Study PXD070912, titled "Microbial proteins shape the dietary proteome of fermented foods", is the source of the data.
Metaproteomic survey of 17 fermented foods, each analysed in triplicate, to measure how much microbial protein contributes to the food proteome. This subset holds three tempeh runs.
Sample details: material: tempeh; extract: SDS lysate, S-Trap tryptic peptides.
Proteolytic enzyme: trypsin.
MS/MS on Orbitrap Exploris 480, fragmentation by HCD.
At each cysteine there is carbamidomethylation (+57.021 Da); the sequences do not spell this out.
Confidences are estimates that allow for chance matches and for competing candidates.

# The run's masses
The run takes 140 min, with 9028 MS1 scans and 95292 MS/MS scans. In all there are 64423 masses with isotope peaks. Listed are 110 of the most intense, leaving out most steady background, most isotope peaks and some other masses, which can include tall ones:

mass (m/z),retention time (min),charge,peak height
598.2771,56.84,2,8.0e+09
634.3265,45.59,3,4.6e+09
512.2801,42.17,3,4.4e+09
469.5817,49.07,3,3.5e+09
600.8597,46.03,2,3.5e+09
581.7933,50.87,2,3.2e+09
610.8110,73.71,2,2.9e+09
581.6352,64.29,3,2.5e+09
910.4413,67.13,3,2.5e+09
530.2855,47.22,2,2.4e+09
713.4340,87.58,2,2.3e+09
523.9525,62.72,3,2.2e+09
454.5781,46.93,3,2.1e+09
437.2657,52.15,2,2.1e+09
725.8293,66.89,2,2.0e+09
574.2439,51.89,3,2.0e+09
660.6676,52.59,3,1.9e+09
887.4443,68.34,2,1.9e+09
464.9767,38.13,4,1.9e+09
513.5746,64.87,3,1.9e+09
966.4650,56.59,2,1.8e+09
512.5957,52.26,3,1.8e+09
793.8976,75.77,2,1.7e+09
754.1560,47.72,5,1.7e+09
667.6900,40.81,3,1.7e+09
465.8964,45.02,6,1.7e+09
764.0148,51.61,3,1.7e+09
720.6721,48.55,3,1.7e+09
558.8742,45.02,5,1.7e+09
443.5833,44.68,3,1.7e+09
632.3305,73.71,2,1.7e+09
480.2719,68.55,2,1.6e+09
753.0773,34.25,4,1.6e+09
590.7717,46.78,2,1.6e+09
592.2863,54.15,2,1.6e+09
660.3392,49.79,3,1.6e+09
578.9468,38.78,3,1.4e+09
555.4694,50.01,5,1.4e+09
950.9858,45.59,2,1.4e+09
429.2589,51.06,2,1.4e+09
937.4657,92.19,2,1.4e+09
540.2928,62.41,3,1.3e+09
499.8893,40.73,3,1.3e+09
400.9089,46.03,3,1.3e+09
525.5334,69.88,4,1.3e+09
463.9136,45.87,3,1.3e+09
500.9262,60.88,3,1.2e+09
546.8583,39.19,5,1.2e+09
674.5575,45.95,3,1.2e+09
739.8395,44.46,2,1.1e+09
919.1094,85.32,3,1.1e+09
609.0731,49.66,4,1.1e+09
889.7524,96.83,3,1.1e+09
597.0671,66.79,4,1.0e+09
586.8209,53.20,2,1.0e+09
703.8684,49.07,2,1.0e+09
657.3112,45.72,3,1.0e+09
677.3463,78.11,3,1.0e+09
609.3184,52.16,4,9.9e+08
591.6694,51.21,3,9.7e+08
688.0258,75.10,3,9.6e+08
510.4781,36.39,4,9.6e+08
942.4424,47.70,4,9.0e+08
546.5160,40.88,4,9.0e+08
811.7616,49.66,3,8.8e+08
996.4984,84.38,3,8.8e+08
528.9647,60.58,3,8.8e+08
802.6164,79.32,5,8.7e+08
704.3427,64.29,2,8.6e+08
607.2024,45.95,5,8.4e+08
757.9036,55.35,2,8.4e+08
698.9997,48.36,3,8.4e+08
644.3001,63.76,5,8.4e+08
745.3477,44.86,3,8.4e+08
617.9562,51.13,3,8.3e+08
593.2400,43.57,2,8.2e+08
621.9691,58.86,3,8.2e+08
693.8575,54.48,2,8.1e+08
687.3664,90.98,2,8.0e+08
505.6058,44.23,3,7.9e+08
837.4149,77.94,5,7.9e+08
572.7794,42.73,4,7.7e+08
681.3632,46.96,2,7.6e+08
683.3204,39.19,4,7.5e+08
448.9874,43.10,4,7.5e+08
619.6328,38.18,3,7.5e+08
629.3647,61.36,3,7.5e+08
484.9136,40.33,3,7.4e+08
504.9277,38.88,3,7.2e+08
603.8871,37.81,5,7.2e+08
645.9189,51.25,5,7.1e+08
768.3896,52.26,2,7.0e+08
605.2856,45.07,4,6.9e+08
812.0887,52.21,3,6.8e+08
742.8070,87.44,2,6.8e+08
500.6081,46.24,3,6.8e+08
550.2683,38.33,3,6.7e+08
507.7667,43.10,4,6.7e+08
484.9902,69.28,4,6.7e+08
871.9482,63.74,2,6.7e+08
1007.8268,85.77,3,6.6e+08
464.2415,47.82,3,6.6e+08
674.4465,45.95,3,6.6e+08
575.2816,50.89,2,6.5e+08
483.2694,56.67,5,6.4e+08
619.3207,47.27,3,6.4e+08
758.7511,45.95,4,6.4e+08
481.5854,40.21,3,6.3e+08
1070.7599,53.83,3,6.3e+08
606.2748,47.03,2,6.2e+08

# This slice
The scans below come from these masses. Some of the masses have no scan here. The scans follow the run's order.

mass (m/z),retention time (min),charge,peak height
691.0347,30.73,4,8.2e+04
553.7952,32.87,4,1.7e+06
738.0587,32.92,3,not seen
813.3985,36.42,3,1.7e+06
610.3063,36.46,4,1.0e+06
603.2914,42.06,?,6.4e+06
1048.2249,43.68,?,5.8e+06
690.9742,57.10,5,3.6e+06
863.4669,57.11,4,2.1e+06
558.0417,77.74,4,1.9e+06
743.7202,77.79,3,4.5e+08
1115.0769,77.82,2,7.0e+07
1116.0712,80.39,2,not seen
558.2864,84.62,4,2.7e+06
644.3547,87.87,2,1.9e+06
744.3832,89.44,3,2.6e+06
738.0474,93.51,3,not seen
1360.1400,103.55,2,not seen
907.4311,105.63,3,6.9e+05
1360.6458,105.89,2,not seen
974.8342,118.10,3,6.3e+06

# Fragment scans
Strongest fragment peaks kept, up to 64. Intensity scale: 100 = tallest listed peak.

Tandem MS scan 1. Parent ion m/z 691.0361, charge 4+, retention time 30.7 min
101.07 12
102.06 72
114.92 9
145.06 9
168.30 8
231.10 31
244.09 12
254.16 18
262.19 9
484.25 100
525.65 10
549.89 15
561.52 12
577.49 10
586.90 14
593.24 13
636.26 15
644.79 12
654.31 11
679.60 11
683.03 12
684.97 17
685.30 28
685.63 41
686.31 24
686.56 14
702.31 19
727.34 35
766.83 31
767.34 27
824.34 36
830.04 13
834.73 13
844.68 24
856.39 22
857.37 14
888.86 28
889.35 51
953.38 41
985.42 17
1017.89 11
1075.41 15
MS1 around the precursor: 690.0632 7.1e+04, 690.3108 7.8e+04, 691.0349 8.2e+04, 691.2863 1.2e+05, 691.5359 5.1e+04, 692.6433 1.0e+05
Annotated peaks: 231.10 (y2), 484.25 (y4), 727.34 (y6), 856.39 (y7), 985.42 (y8), 254.16 (b2), 644.79 (b11^2), 702.31 (b12^2), 766.83 (b13^2), 824.34 (b14^2), 549.89 (b14^3), 888.86 (b15^2), 953.38 (b16^2), 1017.89 (b17^2), 1075.41 (b18^2), 636.26 (b11-17^2), 244.09 (internal DQ), 101.07 (Imm-Q), 102.06 (Imm-E)
Top hit: RPSHGKHEDDEDEDEEEDQPRPD
Conf.: 99%
Next best: none found

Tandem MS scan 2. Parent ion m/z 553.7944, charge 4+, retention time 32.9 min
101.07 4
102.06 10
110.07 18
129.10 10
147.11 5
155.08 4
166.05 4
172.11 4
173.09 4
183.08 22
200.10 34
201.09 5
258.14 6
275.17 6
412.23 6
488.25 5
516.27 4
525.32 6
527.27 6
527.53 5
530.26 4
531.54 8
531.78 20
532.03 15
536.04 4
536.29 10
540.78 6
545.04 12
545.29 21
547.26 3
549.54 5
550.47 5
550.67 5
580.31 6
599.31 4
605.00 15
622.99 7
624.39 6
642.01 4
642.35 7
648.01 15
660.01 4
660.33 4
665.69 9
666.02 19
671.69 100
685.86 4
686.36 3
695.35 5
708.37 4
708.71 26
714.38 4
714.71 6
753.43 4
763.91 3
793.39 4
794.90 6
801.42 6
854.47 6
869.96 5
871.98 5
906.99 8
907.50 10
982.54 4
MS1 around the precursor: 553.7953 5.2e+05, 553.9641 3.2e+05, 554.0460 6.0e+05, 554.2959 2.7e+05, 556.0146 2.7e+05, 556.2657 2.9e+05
Annotated peaks: 147.11 (y1), 275.17 (y2), 412.23 (y3), 525.32 (y4), 624.39 (y5), 753.43 (y6), 854.47 (y7), 982.54 (y9), 685.86 (y13^2), 763.91 (y14^2), 906.99 (y17^2), 605.00 (y17^3), 648.01 (y18^3), 671.69 (y19^3), 714.38 (y20^3), 536.04 (y20^4), 200.10 (b2), 686.36 (b7), 794.90 (b16^2), 530.26 (b16^3), 129.10 (y1-18), 258.14 (y2-17), 907.50 (y8-18), 580.31 (y11-17^2), 183.08 (b2-17), 172.11 (a2), 549.54 (prec-17^4), 155.08 (internal PG), 173.09 (internal AT), 201.09 (internal AE), 101.07 (Imm-Q), 102.06 (Imm-E), 110.07 (Imm-H), 714.71 (y20^3 M+1)
Top hit: AQAEASKRPPGHGATEVLHQK
Conf.: 99%
Next best: none found

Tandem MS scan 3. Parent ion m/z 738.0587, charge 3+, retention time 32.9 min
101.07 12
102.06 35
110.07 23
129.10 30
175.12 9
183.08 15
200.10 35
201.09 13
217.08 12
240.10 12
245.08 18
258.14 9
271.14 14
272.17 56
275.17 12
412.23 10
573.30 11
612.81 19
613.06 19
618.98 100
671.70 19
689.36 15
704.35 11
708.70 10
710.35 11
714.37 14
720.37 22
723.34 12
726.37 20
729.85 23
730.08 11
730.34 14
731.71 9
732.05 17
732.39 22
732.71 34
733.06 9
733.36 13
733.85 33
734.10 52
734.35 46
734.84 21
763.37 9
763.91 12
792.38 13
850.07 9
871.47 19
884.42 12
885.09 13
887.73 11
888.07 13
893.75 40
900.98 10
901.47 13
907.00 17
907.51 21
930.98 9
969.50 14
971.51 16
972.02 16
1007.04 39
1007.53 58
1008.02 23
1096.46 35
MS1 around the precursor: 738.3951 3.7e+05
The same neutral mass as scan 2, in a different charge state and at about the same time. Shared peaks include that scan's b2, y2, y3, y14^2, y17^2 and y19^3.
Annotated peaks: 275.17 (y2), 412.23 (y3), 763.91 (y14^2), 871.47 (y16^2), 907.00 (y17^2), 1007.04 (y19^2), 671.70 (y19^3), 200.10 (b2), 271.14 (b3), 900.98 (b18^2), 969.50 (b19^2), 129.10 (y1-18), 258.14 (y2-17), 907.51 (y8-18), 183.08 (b2-17), 732.39 (prec-17^3), 101.07 (Imm-Q), 102.06 (Imm-E), 110.07 (Imm-H), 1007.53 (y19^2 M+1)
Top hit: AQAEASKRPPGHGATEVLHQK
Conf.: 90%
Next best: none found

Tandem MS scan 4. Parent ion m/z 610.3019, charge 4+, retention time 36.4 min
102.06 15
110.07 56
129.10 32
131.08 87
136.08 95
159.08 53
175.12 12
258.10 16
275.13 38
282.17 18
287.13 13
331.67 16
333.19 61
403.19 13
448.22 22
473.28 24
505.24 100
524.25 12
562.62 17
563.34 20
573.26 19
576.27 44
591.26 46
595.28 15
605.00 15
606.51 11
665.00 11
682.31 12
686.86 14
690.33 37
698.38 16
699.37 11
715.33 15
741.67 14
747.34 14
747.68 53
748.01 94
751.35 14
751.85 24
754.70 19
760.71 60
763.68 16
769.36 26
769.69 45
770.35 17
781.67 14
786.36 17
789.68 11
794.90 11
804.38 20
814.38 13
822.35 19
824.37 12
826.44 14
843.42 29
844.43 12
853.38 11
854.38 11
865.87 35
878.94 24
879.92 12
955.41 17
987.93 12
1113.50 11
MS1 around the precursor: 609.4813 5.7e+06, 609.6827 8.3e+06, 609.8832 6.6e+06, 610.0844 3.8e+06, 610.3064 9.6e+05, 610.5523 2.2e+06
Annotated peaks: 473.28 (y4), 698.38 (y6), 826.44 (y8), 686.86 (y13^2), 794.90 (y15^2), 843.42 (y16^2), 562.62 (y16^3), 878.94 (y17^2), 665.00 (y19^3), 760.71 (y22^3), 159.08 (b2), 682.31 (b7), 129.10 (y1-18), 131.08 (a2), 102.06 (Imm-E), 110.07 (Imm-H)
Top hit: SADATHVAPSETTSEKGAPQPTQK
Conf.: 90%
Next best: none found
Probably co-isolated: HHGTTGVNPGIDTHNQQHGTTGGYAGDTGR, charge 5, m/z 609.48; its peaks: 175.12 (y1), 275.13 (b2), 333.19 (y3), 448.22 (y4), 505.24 (y5), 576.27 (y6), 591.26 (b6), 690.33 (b7), 804.38 (b8), 853.38 (y9)

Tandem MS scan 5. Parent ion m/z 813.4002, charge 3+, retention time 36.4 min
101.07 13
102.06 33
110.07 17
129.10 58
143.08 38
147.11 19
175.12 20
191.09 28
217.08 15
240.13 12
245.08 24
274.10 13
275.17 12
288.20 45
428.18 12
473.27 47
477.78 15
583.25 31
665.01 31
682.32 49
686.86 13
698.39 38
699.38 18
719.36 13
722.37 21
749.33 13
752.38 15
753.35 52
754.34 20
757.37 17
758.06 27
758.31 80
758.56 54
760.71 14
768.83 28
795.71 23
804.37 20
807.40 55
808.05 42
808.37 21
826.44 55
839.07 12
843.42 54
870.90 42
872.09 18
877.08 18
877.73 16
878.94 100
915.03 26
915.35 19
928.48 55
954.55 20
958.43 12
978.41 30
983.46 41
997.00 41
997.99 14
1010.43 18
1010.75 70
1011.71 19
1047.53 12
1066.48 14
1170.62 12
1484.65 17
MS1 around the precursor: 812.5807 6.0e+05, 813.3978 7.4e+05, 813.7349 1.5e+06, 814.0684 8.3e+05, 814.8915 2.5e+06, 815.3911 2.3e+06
The same neutral mass as scan 4, at another charge and at about the same time. Recurring here: that scan's b7, y4, y6, y8, y13^2, y16^2, y17^2 and y22^3.
Annotated peaks: 147.11 (y1), 275.17 (y2), 473.27 (y4), 698.39 (y6), 826.44 (y8), 954.55 (y9), 477.78 (y9^2), 1170.62 (y11), 686.86 (y13^2), 843.42 (y16^2), 878.94 (y17^2), 928.48 (y18^2), 997.00 (y19^2), 1047.53 (y20^2), 722.37 (y21^3), 760.71 (y22^3), 274.10 (b3), 583.25 (b6), 682.32 (b7), 753.35 (b8), 1066.48 (b11), 1484.65 (b15), 870.90 (b18^2), 983.46 (b20^2), 129.10 (y1-18), 428.18 (b5-18), 807.40 (prec-18^3), 217.08 (internal SE), 101.07 (Imm-Q), 102.06 (Imm-E), 110.07 (Imm-H)
Top hit: SADATHVAPSETTSEKGAPQPTQK
Conf.: 99%
Next best: none found

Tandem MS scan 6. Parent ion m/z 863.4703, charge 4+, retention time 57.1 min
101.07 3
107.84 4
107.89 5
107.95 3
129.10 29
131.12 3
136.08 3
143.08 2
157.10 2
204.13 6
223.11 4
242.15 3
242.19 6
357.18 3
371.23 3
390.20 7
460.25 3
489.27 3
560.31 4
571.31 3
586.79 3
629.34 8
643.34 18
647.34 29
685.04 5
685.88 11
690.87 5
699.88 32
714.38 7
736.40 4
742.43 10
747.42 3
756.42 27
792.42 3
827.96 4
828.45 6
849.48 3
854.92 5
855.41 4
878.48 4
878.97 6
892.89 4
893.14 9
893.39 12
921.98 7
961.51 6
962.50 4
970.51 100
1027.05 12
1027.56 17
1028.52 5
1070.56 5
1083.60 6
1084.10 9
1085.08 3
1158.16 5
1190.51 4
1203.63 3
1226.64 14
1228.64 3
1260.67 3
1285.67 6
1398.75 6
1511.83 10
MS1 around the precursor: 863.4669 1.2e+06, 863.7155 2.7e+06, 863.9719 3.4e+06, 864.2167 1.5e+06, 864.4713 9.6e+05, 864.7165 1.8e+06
Annotated peaks: 204.13 (y2), 390.20 (y4), 489.27 (y5), 560.31 (y6), 1226.64 (y13), 792.42 (y16^2), 878.48 (y18^2), 921.98 (y19^2), 970.51 (y20^2), 647.34 (y20^3), 1027.05 (y21^2), 685.04 (y21^3), 1083.60 (y22^2), 1070.56 (y32^3), 242.19 (b2), 371.23 (b3), 571.31 (b5), 828.45 (b7), 586.79 (b11^2), 1285.67 (b12), 643.34 (b12^2), 1398.75 (b13), 699.88 (b13^2), 1511.83 (b14), 756.42 (b14^2), 129.10 (y1-18), 961.51 (y20-18^2), 690.87 (b13-18^2), 747.42 (b14-18^2), 157.10 (internal VG), 357.18 (internal EGGI), 101.07 (Imm-Q), 1027.56 (y21^2 M+1), 1084.10 (y22^2 M+1)
Top hit: IKEAEEKTEGGILLPSTAQTKPQGGEVVAVGEGK
Conf.: 90%
Next best: none found

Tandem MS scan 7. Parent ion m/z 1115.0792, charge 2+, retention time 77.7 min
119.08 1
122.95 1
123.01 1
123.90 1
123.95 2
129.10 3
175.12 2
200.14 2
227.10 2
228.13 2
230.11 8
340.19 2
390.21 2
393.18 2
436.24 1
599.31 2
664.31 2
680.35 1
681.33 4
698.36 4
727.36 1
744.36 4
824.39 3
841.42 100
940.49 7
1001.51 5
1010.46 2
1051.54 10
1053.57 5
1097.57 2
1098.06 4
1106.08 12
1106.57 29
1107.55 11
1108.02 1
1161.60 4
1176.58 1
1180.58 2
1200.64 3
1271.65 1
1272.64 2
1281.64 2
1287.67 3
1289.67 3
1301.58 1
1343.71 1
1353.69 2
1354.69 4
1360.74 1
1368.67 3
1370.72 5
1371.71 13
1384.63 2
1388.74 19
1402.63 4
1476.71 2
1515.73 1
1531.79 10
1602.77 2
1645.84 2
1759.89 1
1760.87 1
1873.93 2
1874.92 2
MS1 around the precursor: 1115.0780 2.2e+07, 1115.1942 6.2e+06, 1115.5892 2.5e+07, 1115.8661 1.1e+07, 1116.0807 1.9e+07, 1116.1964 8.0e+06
Annotated peaks: 175.12 (y1), 390.21 (y3), 744.36 (y6), 841.42 (y7), 940.49 (y8), 1053.57 (y9), 1200.64 (y10), 1287.67 (y11), 1531.79 (y13), 1645.84 (y14), 1759.89 (y15), 1873.93 (y16), 1001.51 (y17^2), 228.13 (b2), 698.36 (b6), 1176.58 (b10), 1289.67 (b11), 1388.74 (b12), 824.39 (y7-17), 680.35 (b6-18), 681.33 (b6-17), 1271.65 (b11-18), 1272.64 (b11-17), 1370.72 (b12-18), 1371.71 (b12-17), 200.14 (a2), 1360.74 (a12), 1106.57 (prec-17^2), 1874.92 (y16 M+1)
Top hit: QVKNNNPFSFLVPPQESQR
Conf.: 99%
Next best: none found
Probably co-isolated: TQYPSSGSHDQLTPELSFSTEPNLQYTSTK, charge 3, m/z 1115.20; its peaks: 230.11 (b2), 393.18 (b3), 436.24 (y4), 599.31 (y5), 727.36 (y6), 1051.54 (y9), 1180.58 (y10), 1281.64 (y11), 1301.58 (b12), 1368.67 (y12), 1402.63 (b13), 1515.73 (y13), 1602.77 (y14)

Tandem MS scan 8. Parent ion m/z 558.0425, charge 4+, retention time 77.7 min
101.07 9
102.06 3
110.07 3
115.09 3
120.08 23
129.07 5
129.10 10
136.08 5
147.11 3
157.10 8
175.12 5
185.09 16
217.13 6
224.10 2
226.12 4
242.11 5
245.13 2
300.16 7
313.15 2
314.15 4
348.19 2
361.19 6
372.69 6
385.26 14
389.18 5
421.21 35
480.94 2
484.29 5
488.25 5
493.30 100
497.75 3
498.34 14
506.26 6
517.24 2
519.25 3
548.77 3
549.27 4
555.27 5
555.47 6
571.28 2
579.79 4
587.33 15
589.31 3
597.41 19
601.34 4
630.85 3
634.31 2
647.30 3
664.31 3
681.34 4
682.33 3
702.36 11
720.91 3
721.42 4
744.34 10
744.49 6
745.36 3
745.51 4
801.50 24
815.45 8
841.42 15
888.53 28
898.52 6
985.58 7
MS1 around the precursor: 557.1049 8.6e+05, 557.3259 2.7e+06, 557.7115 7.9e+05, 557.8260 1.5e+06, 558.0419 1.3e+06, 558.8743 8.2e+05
Annotated peaks: 175.12 (y1), 519.25 (y4), 647.30 (y5), 372.69 (y6^2), 841.42 (y7), 421.21 (y7^2), 681.34 (b6-17), 506.26 (b9-18^2), 579.79 (b10-18^2), 101.07 (a1), 348.19 (internal SFL), 102.06 (Imm-E), 120.08 (Imm-F)
Top hit: QVKNNNPFSFLVPPQESQR
Conf.: 90%
Next best: none found
Probably co-isolated: GAPSGFVLPIR, charge 2, m/z 557.33; its peaks: 129.07 (b2), 226.12 (b3), 313.15 (b4), 385.26 (y3), 498.34 (y4), 597.41 (y5), 801.50 (y7), 888.53 (y8), 985.58 (y9)

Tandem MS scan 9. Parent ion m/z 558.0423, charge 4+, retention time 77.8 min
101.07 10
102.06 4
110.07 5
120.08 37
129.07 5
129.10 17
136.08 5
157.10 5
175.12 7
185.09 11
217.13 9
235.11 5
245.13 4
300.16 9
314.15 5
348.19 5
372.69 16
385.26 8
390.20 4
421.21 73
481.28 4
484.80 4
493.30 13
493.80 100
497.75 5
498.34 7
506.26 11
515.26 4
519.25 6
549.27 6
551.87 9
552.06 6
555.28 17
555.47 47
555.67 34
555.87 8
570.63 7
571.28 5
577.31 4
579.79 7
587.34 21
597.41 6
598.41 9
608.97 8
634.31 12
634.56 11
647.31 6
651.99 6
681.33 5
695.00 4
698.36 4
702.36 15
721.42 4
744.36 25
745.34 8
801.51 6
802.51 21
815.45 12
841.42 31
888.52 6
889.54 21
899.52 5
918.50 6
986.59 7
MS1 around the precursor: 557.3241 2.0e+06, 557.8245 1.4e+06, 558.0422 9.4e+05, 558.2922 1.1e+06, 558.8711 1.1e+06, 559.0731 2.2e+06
The same precursor as scan 8 and at about the same time. Recurring here: scan 8's y1, y4, y5, y6^2, y7 and y7^2.
Annotated peaks: 175.12 (y1), 390.20 (y3), 519.25 (y4), 647.31 (y5), 744.36 (y6), 372.69 (y6^2), 841.42 (y7), 421.21 (y7^2), 698.36 (b6), 515.26 (b9^2), 681.33 (b6-17), 506.26 (b9-18^2), 579.79 (b10-18^2), 101.07 (a1), 348.19 (internal SFL), 102.06 (Imm-E), 120.08 (Imm-F)
Top hit: QVKNNNPFSFLVPPQESQR
Conf.: 90%
Next best: none found

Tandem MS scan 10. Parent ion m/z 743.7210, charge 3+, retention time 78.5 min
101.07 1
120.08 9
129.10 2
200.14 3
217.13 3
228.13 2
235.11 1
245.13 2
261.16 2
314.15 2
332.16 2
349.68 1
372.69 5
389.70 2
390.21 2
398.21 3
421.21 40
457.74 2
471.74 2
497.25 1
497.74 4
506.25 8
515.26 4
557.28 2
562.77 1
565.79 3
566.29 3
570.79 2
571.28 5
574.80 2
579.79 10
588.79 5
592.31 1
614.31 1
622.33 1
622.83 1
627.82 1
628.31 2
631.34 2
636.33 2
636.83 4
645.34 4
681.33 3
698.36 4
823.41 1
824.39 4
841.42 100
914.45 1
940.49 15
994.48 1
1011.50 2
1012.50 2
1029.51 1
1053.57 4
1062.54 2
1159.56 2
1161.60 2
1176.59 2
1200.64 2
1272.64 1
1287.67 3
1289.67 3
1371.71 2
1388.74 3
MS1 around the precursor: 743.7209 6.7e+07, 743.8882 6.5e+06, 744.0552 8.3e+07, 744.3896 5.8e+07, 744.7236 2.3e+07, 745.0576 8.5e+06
The same neutral mass as scan 8, at another charge. Recurring here: that scan's y6^2, y7 and y7^2.
Annotated peaks: 390.21 (y3), 372.69 (y6^2), 841.42 (y7), 421.21 (y7^2), 940.49 (y8), 1053.57 (y9), 1200.64 (y10), 1287.67 (y11), 228.13 (b2), 698.36 (b6), 349.68 (b6^2), 398.21 (b7^2), 471.74 (b8^2), 1029.51 (b9), 515.26 (b9^2), 1176.59 (b10), 588.79 (b10^2), 1289.67 (b11), 645.34 (b11^2), 1388.74 (b12), 824.39 (y7-17), 592.31 (y10-17^2), 681.33 (b6-17), 389.70 (b7-17^2), 1011.50 (b9-18), 1012.50 (b9-17), 506.25 (b9-18^2), 1159.56 (b10-17), 579.79 (b10-18^2), 1272.64 (b11-17), 636.33 (b11-18^2), 636.83 (b11-17^2), 1371.71 (b12-17), 101.07 (a1), 200.14 (a2), 217.13 (internal PF-28), 235.11 (internal FS), 245.13 (internal PF), 261.16 (internal FL), 314.15 (internal PFS-18), 332.16 (internal PFS), 120.08 (Imm-F)
Top hit: QVKNNNPFSFLVPPQESQR
Conf.: 99%
Next best: none found

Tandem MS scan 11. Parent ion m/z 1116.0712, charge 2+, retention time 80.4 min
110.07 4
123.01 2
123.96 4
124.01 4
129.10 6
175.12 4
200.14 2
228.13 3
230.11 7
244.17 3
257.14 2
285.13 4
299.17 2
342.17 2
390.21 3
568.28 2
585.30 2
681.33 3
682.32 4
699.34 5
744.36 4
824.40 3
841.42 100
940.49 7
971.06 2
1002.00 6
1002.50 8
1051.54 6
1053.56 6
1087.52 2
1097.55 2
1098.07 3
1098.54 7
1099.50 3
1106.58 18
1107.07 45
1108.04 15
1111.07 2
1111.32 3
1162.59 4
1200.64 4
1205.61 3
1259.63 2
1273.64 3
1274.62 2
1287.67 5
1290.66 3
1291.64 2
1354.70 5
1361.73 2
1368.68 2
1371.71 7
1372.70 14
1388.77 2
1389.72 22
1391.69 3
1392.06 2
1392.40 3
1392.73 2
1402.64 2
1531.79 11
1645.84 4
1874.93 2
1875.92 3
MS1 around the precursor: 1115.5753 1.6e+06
Annotated peaks: 175.12 (y1), 390.21 (y3), 744.36 (y6), 841.42 (y7), 940.49 (y8), 1053.56 (y9), 1200.64 (y10), 1287.67 (y11), 1531.79 (y13), 1645.84 (y14), 1002.00 (y17^2), 1051.54 (y18^2), 228.13 (b2), 585.30 (b5), 699.34 (b6), 1290.66 (b11), 1389.72 (b12), 824.40 (y7-17), 568.28 (b5-17), 681.33 (b6-18), 682.32 (b6-17), 1273.64 (b11-17), 1371.71 (b12-18), 1372.70 (b12-17), 200.14 (a2), 1107.07 (prec-17^2), 1002.50 (y17^2 M+1)
Top hit: QVKN(deam)NNPFSFLVPPQESQR as its M+1 isotope
Conf.: 50%
Next best: QVKNN(deam)NPFSFLVPPQESQR as its M+1 isotope 35%

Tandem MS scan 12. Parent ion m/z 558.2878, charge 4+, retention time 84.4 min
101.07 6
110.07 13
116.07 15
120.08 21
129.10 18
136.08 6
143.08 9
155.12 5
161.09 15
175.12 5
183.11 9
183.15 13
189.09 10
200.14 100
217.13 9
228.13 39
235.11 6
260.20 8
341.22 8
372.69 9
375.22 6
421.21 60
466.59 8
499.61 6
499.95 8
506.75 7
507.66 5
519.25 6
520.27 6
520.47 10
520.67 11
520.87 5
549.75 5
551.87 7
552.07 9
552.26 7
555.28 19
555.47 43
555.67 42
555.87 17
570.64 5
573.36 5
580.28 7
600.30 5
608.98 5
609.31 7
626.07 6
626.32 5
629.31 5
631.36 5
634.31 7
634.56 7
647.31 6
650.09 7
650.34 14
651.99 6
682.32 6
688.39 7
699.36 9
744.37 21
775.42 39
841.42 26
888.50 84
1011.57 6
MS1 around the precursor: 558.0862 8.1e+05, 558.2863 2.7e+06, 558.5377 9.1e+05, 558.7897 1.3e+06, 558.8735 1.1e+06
Annotated peaks: 175.12 (y1), 519.25 (y4), 647.31 (y5), 744.37 (y6), 372.69 (y6^2), 841.42 (y7), 421.21 (y7^2), 228.13 (b2), 682.32 (b6-17), 506.75 (b9-18^2), 580.28 (b10-18^2), 101.07 (a1), 200.14 (a2), 120.08 (Imm-F)
Top hit: QVKN(deam)NNPFSFLVPPQESQR
Conf.: 35%
Next best: QVKNN(deam)NPFSFLVPPQESQR 25%; QVKNNN(deam)PFSFLVPPQESQR 20%; none of these 20%
The doubt is over which residue is modified.

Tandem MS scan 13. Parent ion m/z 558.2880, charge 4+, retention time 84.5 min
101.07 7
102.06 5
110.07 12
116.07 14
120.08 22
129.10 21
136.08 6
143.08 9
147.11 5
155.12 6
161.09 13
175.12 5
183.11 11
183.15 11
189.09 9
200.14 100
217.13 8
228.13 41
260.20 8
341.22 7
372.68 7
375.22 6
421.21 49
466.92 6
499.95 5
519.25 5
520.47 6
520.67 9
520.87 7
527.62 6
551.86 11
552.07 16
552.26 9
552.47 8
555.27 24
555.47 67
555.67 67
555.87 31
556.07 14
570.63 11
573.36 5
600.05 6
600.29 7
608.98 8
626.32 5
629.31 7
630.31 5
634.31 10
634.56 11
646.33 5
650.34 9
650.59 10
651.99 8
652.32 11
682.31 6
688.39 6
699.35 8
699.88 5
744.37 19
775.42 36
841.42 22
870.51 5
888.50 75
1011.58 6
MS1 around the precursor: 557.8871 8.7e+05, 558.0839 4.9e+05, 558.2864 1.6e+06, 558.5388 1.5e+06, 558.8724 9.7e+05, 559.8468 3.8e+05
Annotated peaks: 175.12 (y1), 519.25 (y4), 744.37 (y6), 372.68 (y6^2), 841.42 (y7), 421.21 (y7^2), 228.13 (b2), 699.35 (b6), 682.31 (b6-17), 101.07 (a1), 200.14 (a2), 102.06 (Imm-E), 120.08 (Imm-F)
Top hit: QVKN(deam)NNPFSFLVPPQESQR
Conf.: 30%
Next best: QVKNNN(deam)PFSFLVPPQESQR 25%; QVKNN(deam)NPFSFLVPPQESQR 25%; Q(deam)VKNNNPFSFLVPPQESQR 5%; none of these 15%
The doubt is over which residue is modified.

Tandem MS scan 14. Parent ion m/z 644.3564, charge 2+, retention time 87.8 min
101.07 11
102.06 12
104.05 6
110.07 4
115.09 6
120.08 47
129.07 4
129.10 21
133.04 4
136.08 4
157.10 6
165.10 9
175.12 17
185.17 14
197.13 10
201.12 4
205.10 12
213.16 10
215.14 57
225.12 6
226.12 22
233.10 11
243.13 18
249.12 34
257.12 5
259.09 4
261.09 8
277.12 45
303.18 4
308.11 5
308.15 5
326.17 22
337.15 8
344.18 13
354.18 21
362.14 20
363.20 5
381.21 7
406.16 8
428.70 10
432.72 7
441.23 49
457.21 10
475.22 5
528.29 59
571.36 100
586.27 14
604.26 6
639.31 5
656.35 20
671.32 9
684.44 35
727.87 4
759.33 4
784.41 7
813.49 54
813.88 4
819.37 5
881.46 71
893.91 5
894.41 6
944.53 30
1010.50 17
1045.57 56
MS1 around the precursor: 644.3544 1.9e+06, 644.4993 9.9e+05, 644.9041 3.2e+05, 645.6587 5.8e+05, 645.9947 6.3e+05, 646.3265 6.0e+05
Annotated peaks: 175.12 (y1), 571.36 (y5), 684.44 (y6), 813.49 (y7), 944.53 (y8), 1045.57 (y9), 243.13 (b2), 344.18 (b3), 475.22 (b4), 225.12 (b2-18), 326.17 (b3-18), 457.21 (b4-18), 102.06 (a1), 215.14 (a2), 362.14 (internal TME), 104.05 (Imm-M)
Top hit: EITMEIPSLVR
Conf.: 99%
Next best: none found

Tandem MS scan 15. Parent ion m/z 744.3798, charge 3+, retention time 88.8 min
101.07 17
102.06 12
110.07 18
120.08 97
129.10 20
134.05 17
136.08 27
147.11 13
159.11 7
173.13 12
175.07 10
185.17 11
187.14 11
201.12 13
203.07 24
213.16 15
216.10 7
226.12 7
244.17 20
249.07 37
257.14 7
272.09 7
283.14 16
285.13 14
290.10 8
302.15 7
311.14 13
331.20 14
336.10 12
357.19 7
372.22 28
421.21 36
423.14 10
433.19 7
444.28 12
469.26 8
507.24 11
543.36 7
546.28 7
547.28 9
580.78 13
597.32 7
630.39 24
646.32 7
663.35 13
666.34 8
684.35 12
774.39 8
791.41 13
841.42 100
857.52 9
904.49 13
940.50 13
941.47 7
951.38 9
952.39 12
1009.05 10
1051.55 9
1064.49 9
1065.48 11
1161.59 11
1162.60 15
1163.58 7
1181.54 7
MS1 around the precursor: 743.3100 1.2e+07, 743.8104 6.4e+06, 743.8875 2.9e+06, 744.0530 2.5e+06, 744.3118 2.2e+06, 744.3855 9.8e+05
Annotated peaks: none
Top hit: no reliable match

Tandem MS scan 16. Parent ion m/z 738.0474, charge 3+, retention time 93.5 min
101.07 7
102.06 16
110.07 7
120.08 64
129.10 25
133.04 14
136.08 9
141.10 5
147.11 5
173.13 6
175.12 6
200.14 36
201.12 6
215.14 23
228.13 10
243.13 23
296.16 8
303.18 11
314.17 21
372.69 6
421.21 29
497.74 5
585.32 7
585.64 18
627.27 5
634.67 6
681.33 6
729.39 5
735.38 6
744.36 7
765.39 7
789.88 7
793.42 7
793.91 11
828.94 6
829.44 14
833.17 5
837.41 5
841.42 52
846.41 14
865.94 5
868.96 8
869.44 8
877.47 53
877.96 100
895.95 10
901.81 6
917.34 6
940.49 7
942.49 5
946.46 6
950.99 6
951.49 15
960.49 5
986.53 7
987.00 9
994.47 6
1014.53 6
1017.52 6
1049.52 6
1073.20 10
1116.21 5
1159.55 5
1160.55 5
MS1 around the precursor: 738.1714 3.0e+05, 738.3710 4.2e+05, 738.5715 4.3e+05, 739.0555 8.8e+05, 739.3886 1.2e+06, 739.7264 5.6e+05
Annotated peaks: 175.12 (y1), 303.18 (y2), 744.36 (y6), 372.69 (y6^2), 841.42 (y7), 421.21 (y7^2), 940.49 (y8), 228.13 (b2), 681.33 (b6), 1159.55 (b10), 994.47 (b9-18), 497.74 (b9-18^2), 946.46 (b17-18^2), 101.07 (a1), 200.14 (a2), 102.06 (Imm-E), 120.08 (Imm-F), 1160.55 (b10 M+1)
Top hit: QVKN(-nh3)NNPFSFLVPPQESQR
Conf.: 10%
Next best: QVKNNN(-nh3)PFSFLVPPQESQR 10%; QVKNN(-nh3)NPFSFLVPPQESQR 10%; none of these 70%
The doubt is over which residue is modified.

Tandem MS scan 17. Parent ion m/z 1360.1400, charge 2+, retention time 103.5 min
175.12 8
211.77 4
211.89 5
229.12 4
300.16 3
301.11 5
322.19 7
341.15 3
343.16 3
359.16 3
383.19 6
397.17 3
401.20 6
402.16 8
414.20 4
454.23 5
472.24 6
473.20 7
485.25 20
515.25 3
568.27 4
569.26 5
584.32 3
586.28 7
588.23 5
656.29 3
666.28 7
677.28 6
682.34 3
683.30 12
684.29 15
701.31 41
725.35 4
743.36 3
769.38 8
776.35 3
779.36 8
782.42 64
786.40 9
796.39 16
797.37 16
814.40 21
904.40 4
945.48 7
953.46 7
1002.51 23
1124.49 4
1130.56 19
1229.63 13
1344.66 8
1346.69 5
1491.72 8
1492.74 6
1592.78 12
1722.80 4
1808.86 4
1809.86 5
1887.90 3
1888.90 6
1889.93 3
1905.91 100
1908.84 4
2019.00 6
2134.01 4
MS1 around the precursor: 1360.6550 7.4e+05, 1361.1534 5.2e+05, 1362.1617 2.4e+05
Annotated peaks: 175.12 (y1), 322.19 (y2), 485.25 (y3), 584.32 (y4), 782.42 (y6), 945.48 (y7), 1002.51 (y8), 1130.56 (y9), 1229.63 (y10), 1344.66 (y11), 1491.72 (y12), 1592.78 (y13), 1808.86 (y15), 1905.91 (y16), 953.46 (y16^2), 2019.00 (y17), 2134.01 (y18), 229.12 (b2), 300.16 (b3), 401.20 (b4), 472.24 (b5), 586.28 (b6), 701.31 (b7), 814.40 (b8), 1887.90 (y16-18), 383.19 (b4-18), 454.23 (b5-18), 568.27 (b6-18), 569.26 (b6-17), 683.30 (b7-18), 684.29 (b7-17), 796.39 (b8-18), 797.37 (b8-17), 786.40 (a8), 301.11 (internal AND), 343.16 (internal NDI), 359.16 (internal DATA), 402.16 (internal TAND), 414.20 (internal ANDI), 677.28 (internal PSETFD), 1809.86 (y15 M+1), 1888.90 (y16-18 M+1)
Top hit: LDATANDIPSETFDVQGYPTVYFR
Conf.: 90%
Next best: none found

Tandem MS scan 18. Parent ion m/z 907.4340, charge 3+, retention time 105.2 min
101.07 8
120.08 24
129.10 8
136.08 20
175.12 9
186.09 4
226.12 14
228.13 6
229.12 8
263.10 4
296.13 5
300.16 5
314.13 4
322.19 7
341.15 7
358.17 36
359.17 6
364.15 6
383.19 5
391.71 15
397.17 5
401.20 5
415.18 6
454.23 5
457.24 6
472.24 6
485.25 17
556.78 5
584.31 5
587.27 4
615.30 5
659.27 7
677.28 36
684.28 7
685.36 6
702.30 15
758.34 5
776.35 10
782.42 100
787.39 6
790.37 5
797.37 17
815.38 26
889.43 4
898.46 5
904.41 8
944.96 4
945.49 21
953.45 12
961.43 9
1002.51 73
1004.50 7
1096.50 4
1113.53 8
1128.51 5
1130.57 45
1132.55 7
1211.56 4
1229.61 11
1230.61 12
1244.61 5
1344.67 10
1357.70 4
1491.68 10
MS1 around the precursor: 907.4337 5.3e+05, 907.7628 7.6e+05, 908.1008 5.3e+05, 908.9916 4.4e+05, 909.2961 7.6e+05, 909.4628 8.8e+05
Relative to scan 17, the neutral mass is about 1.01 Da heavier. Recurring here: scan 17's y4, y6, y7, y8, y9, y10, y11 and y16^2.
Annotated peaks: 175.12 (y1), 322.19 (y2), 485.25 (y3), 584.31 (y4), 685.36 (y5), 782.42 (y6), 391.71 (y6^2), 945.49 (y7), 1002.51 (y8), 1130.57 (y9), 1229.61 (y10), 1344.67 (y11), 953.45 (y16^2), 229.12 (b2), 300.16 (b3), 401.20 (b4), 472.24 (b5), 587.27 (b6), 702.30 (b7), 815.38 (b8), 1128.51 (b11), 1491.68 (b14), 1113.53 (y9-17), 556.78 (y9-18^2), 944.96 (y16-17^2), 383.19 (b4-18), 454.23 (b5-18), 684.28 (b7-18), 797.37 (b8-18), 1211.56 (b12-18), 787.39 (a8), 186.09 (internal QG), 228.13 (internal VQ), 263.10 (internal FD), 296.13 (internal PSE-18), 314.13 (internal PSE), 364.15 (internal TFD), 415.18 (internal AN(deam)DI), 677.28 (internal PSETFD), 101.07 (Imm-Q), 120.08 (Imm-F), 136.08 (Imm-Y), 1230.61 (y10 M+1)
Top hit: LDATAN(deam)DIPSETFDVQGYPTVYFR
Conf.: 98%
Next best: none found

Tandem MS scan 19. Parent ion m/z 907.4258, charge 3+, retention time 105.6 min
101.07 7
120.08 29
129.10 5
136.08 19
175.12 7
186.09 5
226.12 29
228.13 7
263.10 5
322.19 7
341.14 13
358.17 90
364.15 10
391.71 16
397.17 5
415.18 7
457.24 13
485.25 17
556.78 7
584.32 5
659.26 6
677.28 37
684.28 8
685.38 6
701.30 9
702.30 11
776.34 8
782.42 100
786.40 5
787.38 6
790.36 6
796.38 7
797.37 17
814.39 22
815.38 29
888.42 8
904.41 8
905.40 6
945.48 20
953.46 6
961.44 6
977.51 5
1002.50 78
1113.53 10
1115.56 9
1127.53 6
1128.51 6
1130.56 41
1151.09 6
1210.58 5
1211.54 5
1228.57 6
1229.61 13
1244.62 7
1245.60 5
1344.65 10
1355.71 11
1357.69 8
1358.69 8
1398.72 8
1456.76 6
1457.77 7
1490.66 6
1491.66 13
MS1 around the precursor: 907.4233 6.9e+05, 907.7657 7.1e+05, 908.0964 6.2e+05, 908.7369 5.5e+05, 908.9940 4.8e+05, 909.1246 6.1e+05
Annotated peaks: 175.12 (y1), 322.19 (y2), 485.25 (y3), 584.32 (y4), 782.42 (y6), 391.71 (y6^2), 945.48 (y7), 1002.50 (y8), 1130.56 (y9), 1344.65 (y11), 1210.58 (y21^2), 701.30 (b7), 814.39 (b8), 1127.53 (b11), 1228.57 (b12), 1490.66 (b14), 1113.53 (y9-17), 556.78 (y9-18^2), 684.28 (b7-17), 796.38 (b8-18), 797.37 (b8-17), 1211.54 (b12-17), 786.40 (a8), 186.09 (internal AN), 228.13 (internal VQ), 263.10 (internal FD), 358.17 (internal ATAN), 364.15 (internal TFD), 415.18 (internal PSET), 677.28 (internal PSETFD), 101.07 (Imm-Q), 120.08 (Imm-F), 136.08 (Imm-Y), 1491.66 (b14 M+1)
Top hit: LDATANDIPSETFDVQGYPTVYFR as its M+1 isotope
Conf.: 70%
Next best: LDATAN(deam)DIPSETFDVQGYPTVYFR 15%; none of these 15%
The 1 Da shift has two readings: isotope or deamidation.

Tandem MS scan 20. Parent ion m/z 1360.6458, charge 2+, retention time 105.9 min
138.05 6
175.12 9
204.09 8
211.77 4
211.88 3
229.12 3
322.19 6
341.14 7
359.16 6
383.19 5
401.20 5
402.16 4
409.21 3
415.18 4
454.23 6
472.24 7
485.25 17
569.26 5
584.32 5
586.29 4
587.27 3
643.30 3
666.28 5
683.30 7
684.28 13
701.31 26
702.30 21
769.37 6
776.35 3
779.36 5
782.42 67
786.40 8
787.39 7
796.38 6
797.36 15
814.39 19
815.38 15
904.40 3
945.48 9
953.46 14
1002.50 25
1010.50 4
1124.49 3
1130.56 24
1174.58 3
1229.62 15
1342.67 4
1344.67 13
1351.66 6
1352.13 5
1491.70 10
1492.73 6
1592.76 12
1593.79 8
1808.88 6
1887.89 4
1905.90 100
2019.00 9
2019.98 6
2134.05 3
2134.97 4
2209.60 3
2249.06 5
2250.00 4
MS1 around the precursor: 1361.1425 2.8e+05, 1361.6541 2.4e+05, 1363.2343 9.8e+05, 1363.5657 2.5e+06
Annotated peaks: 175.12 (y1), 322.19 (y2), 485.25 (y3), 584.32 (y4), 782.42 (y6), 945.48 (y7), 1002.50 (y8), 1130.56 (y9), 1229.62 (y10), 1344.67 (y11), 1592.76 (y13), 1905.90 (y16), 953.46 (y16^2), 2019.00 (y17), 229.12 (b2), 401.20 (b4), 472.24 (b5), 586.29 (b6), 701.31 (b7), 814.39 (b8), 1887.89 (y16-18), 383.19 (b4-18), 454.23 (b5-18), 683.30 (b7-18), 684.28 (b7-17), 796.38 (b8-18), 797.36 (b8-17), 786.40 (a8), 359.16 (internal DATA), 402.16 (internal TAND), 415.18 (internal PSET)
Top hit: LDATANDIPSETFDVQGYPTVYFR as its M+1 isotope
Conf.: 80%
Next best: none of these 20%

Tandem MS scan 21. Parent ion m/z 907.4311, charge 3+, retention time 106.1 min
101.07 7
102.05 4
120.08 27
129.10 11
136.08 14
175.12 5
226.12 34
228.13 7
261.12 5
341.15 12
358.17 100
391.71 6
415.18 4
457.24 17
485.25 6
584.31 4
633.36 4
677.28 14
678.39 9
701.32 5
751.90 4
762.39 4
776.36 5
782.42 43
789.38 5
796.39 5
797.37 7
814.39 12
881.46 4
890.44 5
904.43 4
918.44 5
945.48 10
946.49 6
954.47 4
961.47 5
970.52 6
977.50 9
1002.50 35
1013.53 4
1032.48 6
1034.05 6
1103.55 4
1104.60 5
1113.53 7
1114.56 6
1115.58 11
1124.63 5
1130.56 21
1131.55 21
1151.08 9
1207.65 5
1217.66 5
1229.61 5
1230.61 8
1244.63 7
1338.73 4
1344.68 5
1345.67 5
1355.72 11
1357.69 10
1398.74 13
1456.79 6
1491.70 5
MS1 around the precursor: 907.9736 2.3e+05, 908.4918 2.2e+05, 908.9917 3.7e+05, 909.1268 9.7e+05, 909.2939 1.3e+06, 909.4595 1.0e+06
Annotated peaks: 175.12 (y1), 485.25 (y3), 584.31 (y4), 782.42 (y6), 391.71 (y6^2), 945.48 (y7), 1002.50 (y8), 1131.55 (y9), 1230.61 (y10), 1345.67 (y11), 797.37 (y13^2), 701.32 (b7), 814.39 (b8), 1113.53 (y9-18), 796.39 (b8-18), 358.17 (internal ATAN), 415.18 (internal PSET), 677.28 (internal PSETFD), 102.05 (Imm-E), 120.08 (Imm-F), 136.08 (Imm-Y)
Top hit: LDATANDIPSETFDVQ(deam)GYPTVYFR
Conf.: 50%
Next best: LDATANDIPSETFDVQGYPTVYFR as its M+1 isotope 40%
The 1 Da shift has two readings: isotope or deamidation.

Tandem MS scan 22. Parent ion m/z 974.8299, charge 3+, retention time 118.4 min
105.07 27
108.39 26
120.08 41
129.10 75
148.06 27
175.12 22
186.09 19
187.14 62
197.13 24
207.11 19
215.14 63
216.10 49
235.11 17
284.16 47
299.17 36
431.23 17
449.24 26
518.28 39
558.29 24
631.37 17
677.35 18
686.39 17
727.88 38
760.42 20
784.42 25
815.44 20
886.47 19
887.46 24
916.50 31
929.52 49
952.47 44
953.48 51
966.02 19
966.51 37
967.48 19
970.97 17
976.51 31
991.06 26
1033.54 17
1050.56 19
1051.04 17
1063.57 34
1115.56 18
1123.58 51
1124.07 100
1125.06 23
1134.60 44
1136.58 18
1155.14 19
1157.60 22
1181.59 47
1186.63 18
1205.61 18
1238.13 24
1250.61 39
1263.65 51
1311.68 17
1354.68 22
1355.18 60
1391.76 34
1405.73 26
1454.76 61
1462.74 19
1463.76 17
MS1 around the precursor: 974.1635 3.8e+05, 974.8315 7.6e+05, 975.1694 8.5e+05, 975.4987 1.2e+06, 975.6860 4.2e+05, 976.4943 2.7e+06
Annotated peaks: 148.06 (y1), 518.28 (y4), 631.37 (y5), 1462.74 (y12), 1354.68 (y23^2), 215.14 (b2), 449.24 (b4), 677.35 (b6), 887.46 (y15-17^2), 197.13 (b2-18), 284.16 (b3-18), 431.23 (b4-18), 187.14 (a2), 120.08 (Imm-F), 1355.18 (y23^2 M+1)
Top hit: ITSFLDPDGWKTVLVDNQDFLKELE
Conf.: 90%
Next best: none found

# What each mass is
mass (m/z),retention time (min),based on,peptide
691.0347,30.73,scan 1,RPSHGKHEDDEDEDEEEDQPRPD
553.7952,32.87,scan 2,AQAEASKRPPGHGATEVLHQK
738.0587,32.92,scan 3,AQAEASKRPPGHGATEVLHQK
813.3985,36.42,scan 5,SADATHVAPSETTSEKGAPQPTQK
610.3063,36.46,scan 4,SADATHVAPSETTSEKGAPQPTQK
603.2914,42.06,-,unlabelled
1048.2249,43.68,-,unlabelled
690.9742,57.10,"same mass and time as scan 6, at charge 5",IKEAEEKTEGGILLPSTAQTKPQGGEVVAVGEGK
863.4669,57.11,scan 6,IKEAEEKTEGGILLPSTAQTKPQGGEVVAVGEGK
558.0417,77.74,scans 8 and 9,QVKNNNPFSFLVPPQESQR
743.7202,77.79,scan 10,QVKNNNPFSFLVPPQESQR
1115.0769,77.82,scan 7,QVKNNNPFSFLVPPQESQR
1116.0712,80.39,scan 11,QVKN(deam)NNPFSFLVPPQESQR as its M+1 isotope (uncertain)
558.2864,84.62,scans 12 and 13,QVKN(deam)NNPFSFLVPPQESQR (site uncertain)
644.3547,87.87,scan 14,EITMEIPSLVR
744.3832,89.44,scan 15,unlabelled
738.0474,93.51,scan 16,QVKN(-nh3)NNPFSFLVPPQESQR (only a guess)
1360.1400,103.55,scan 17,LDATANDIPSETFDVQGYPTVYFR
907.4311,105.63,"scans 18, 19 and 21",LDATAN(deam)DIPSETFDVQGYPTVYFR
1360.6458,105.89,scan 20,LDATANDIPSETFDVQGYPTVYFR as its M+1 isotope (uncertain)
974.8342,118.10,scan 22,ITSFLDPDGWKTVLVDNQDFLKELE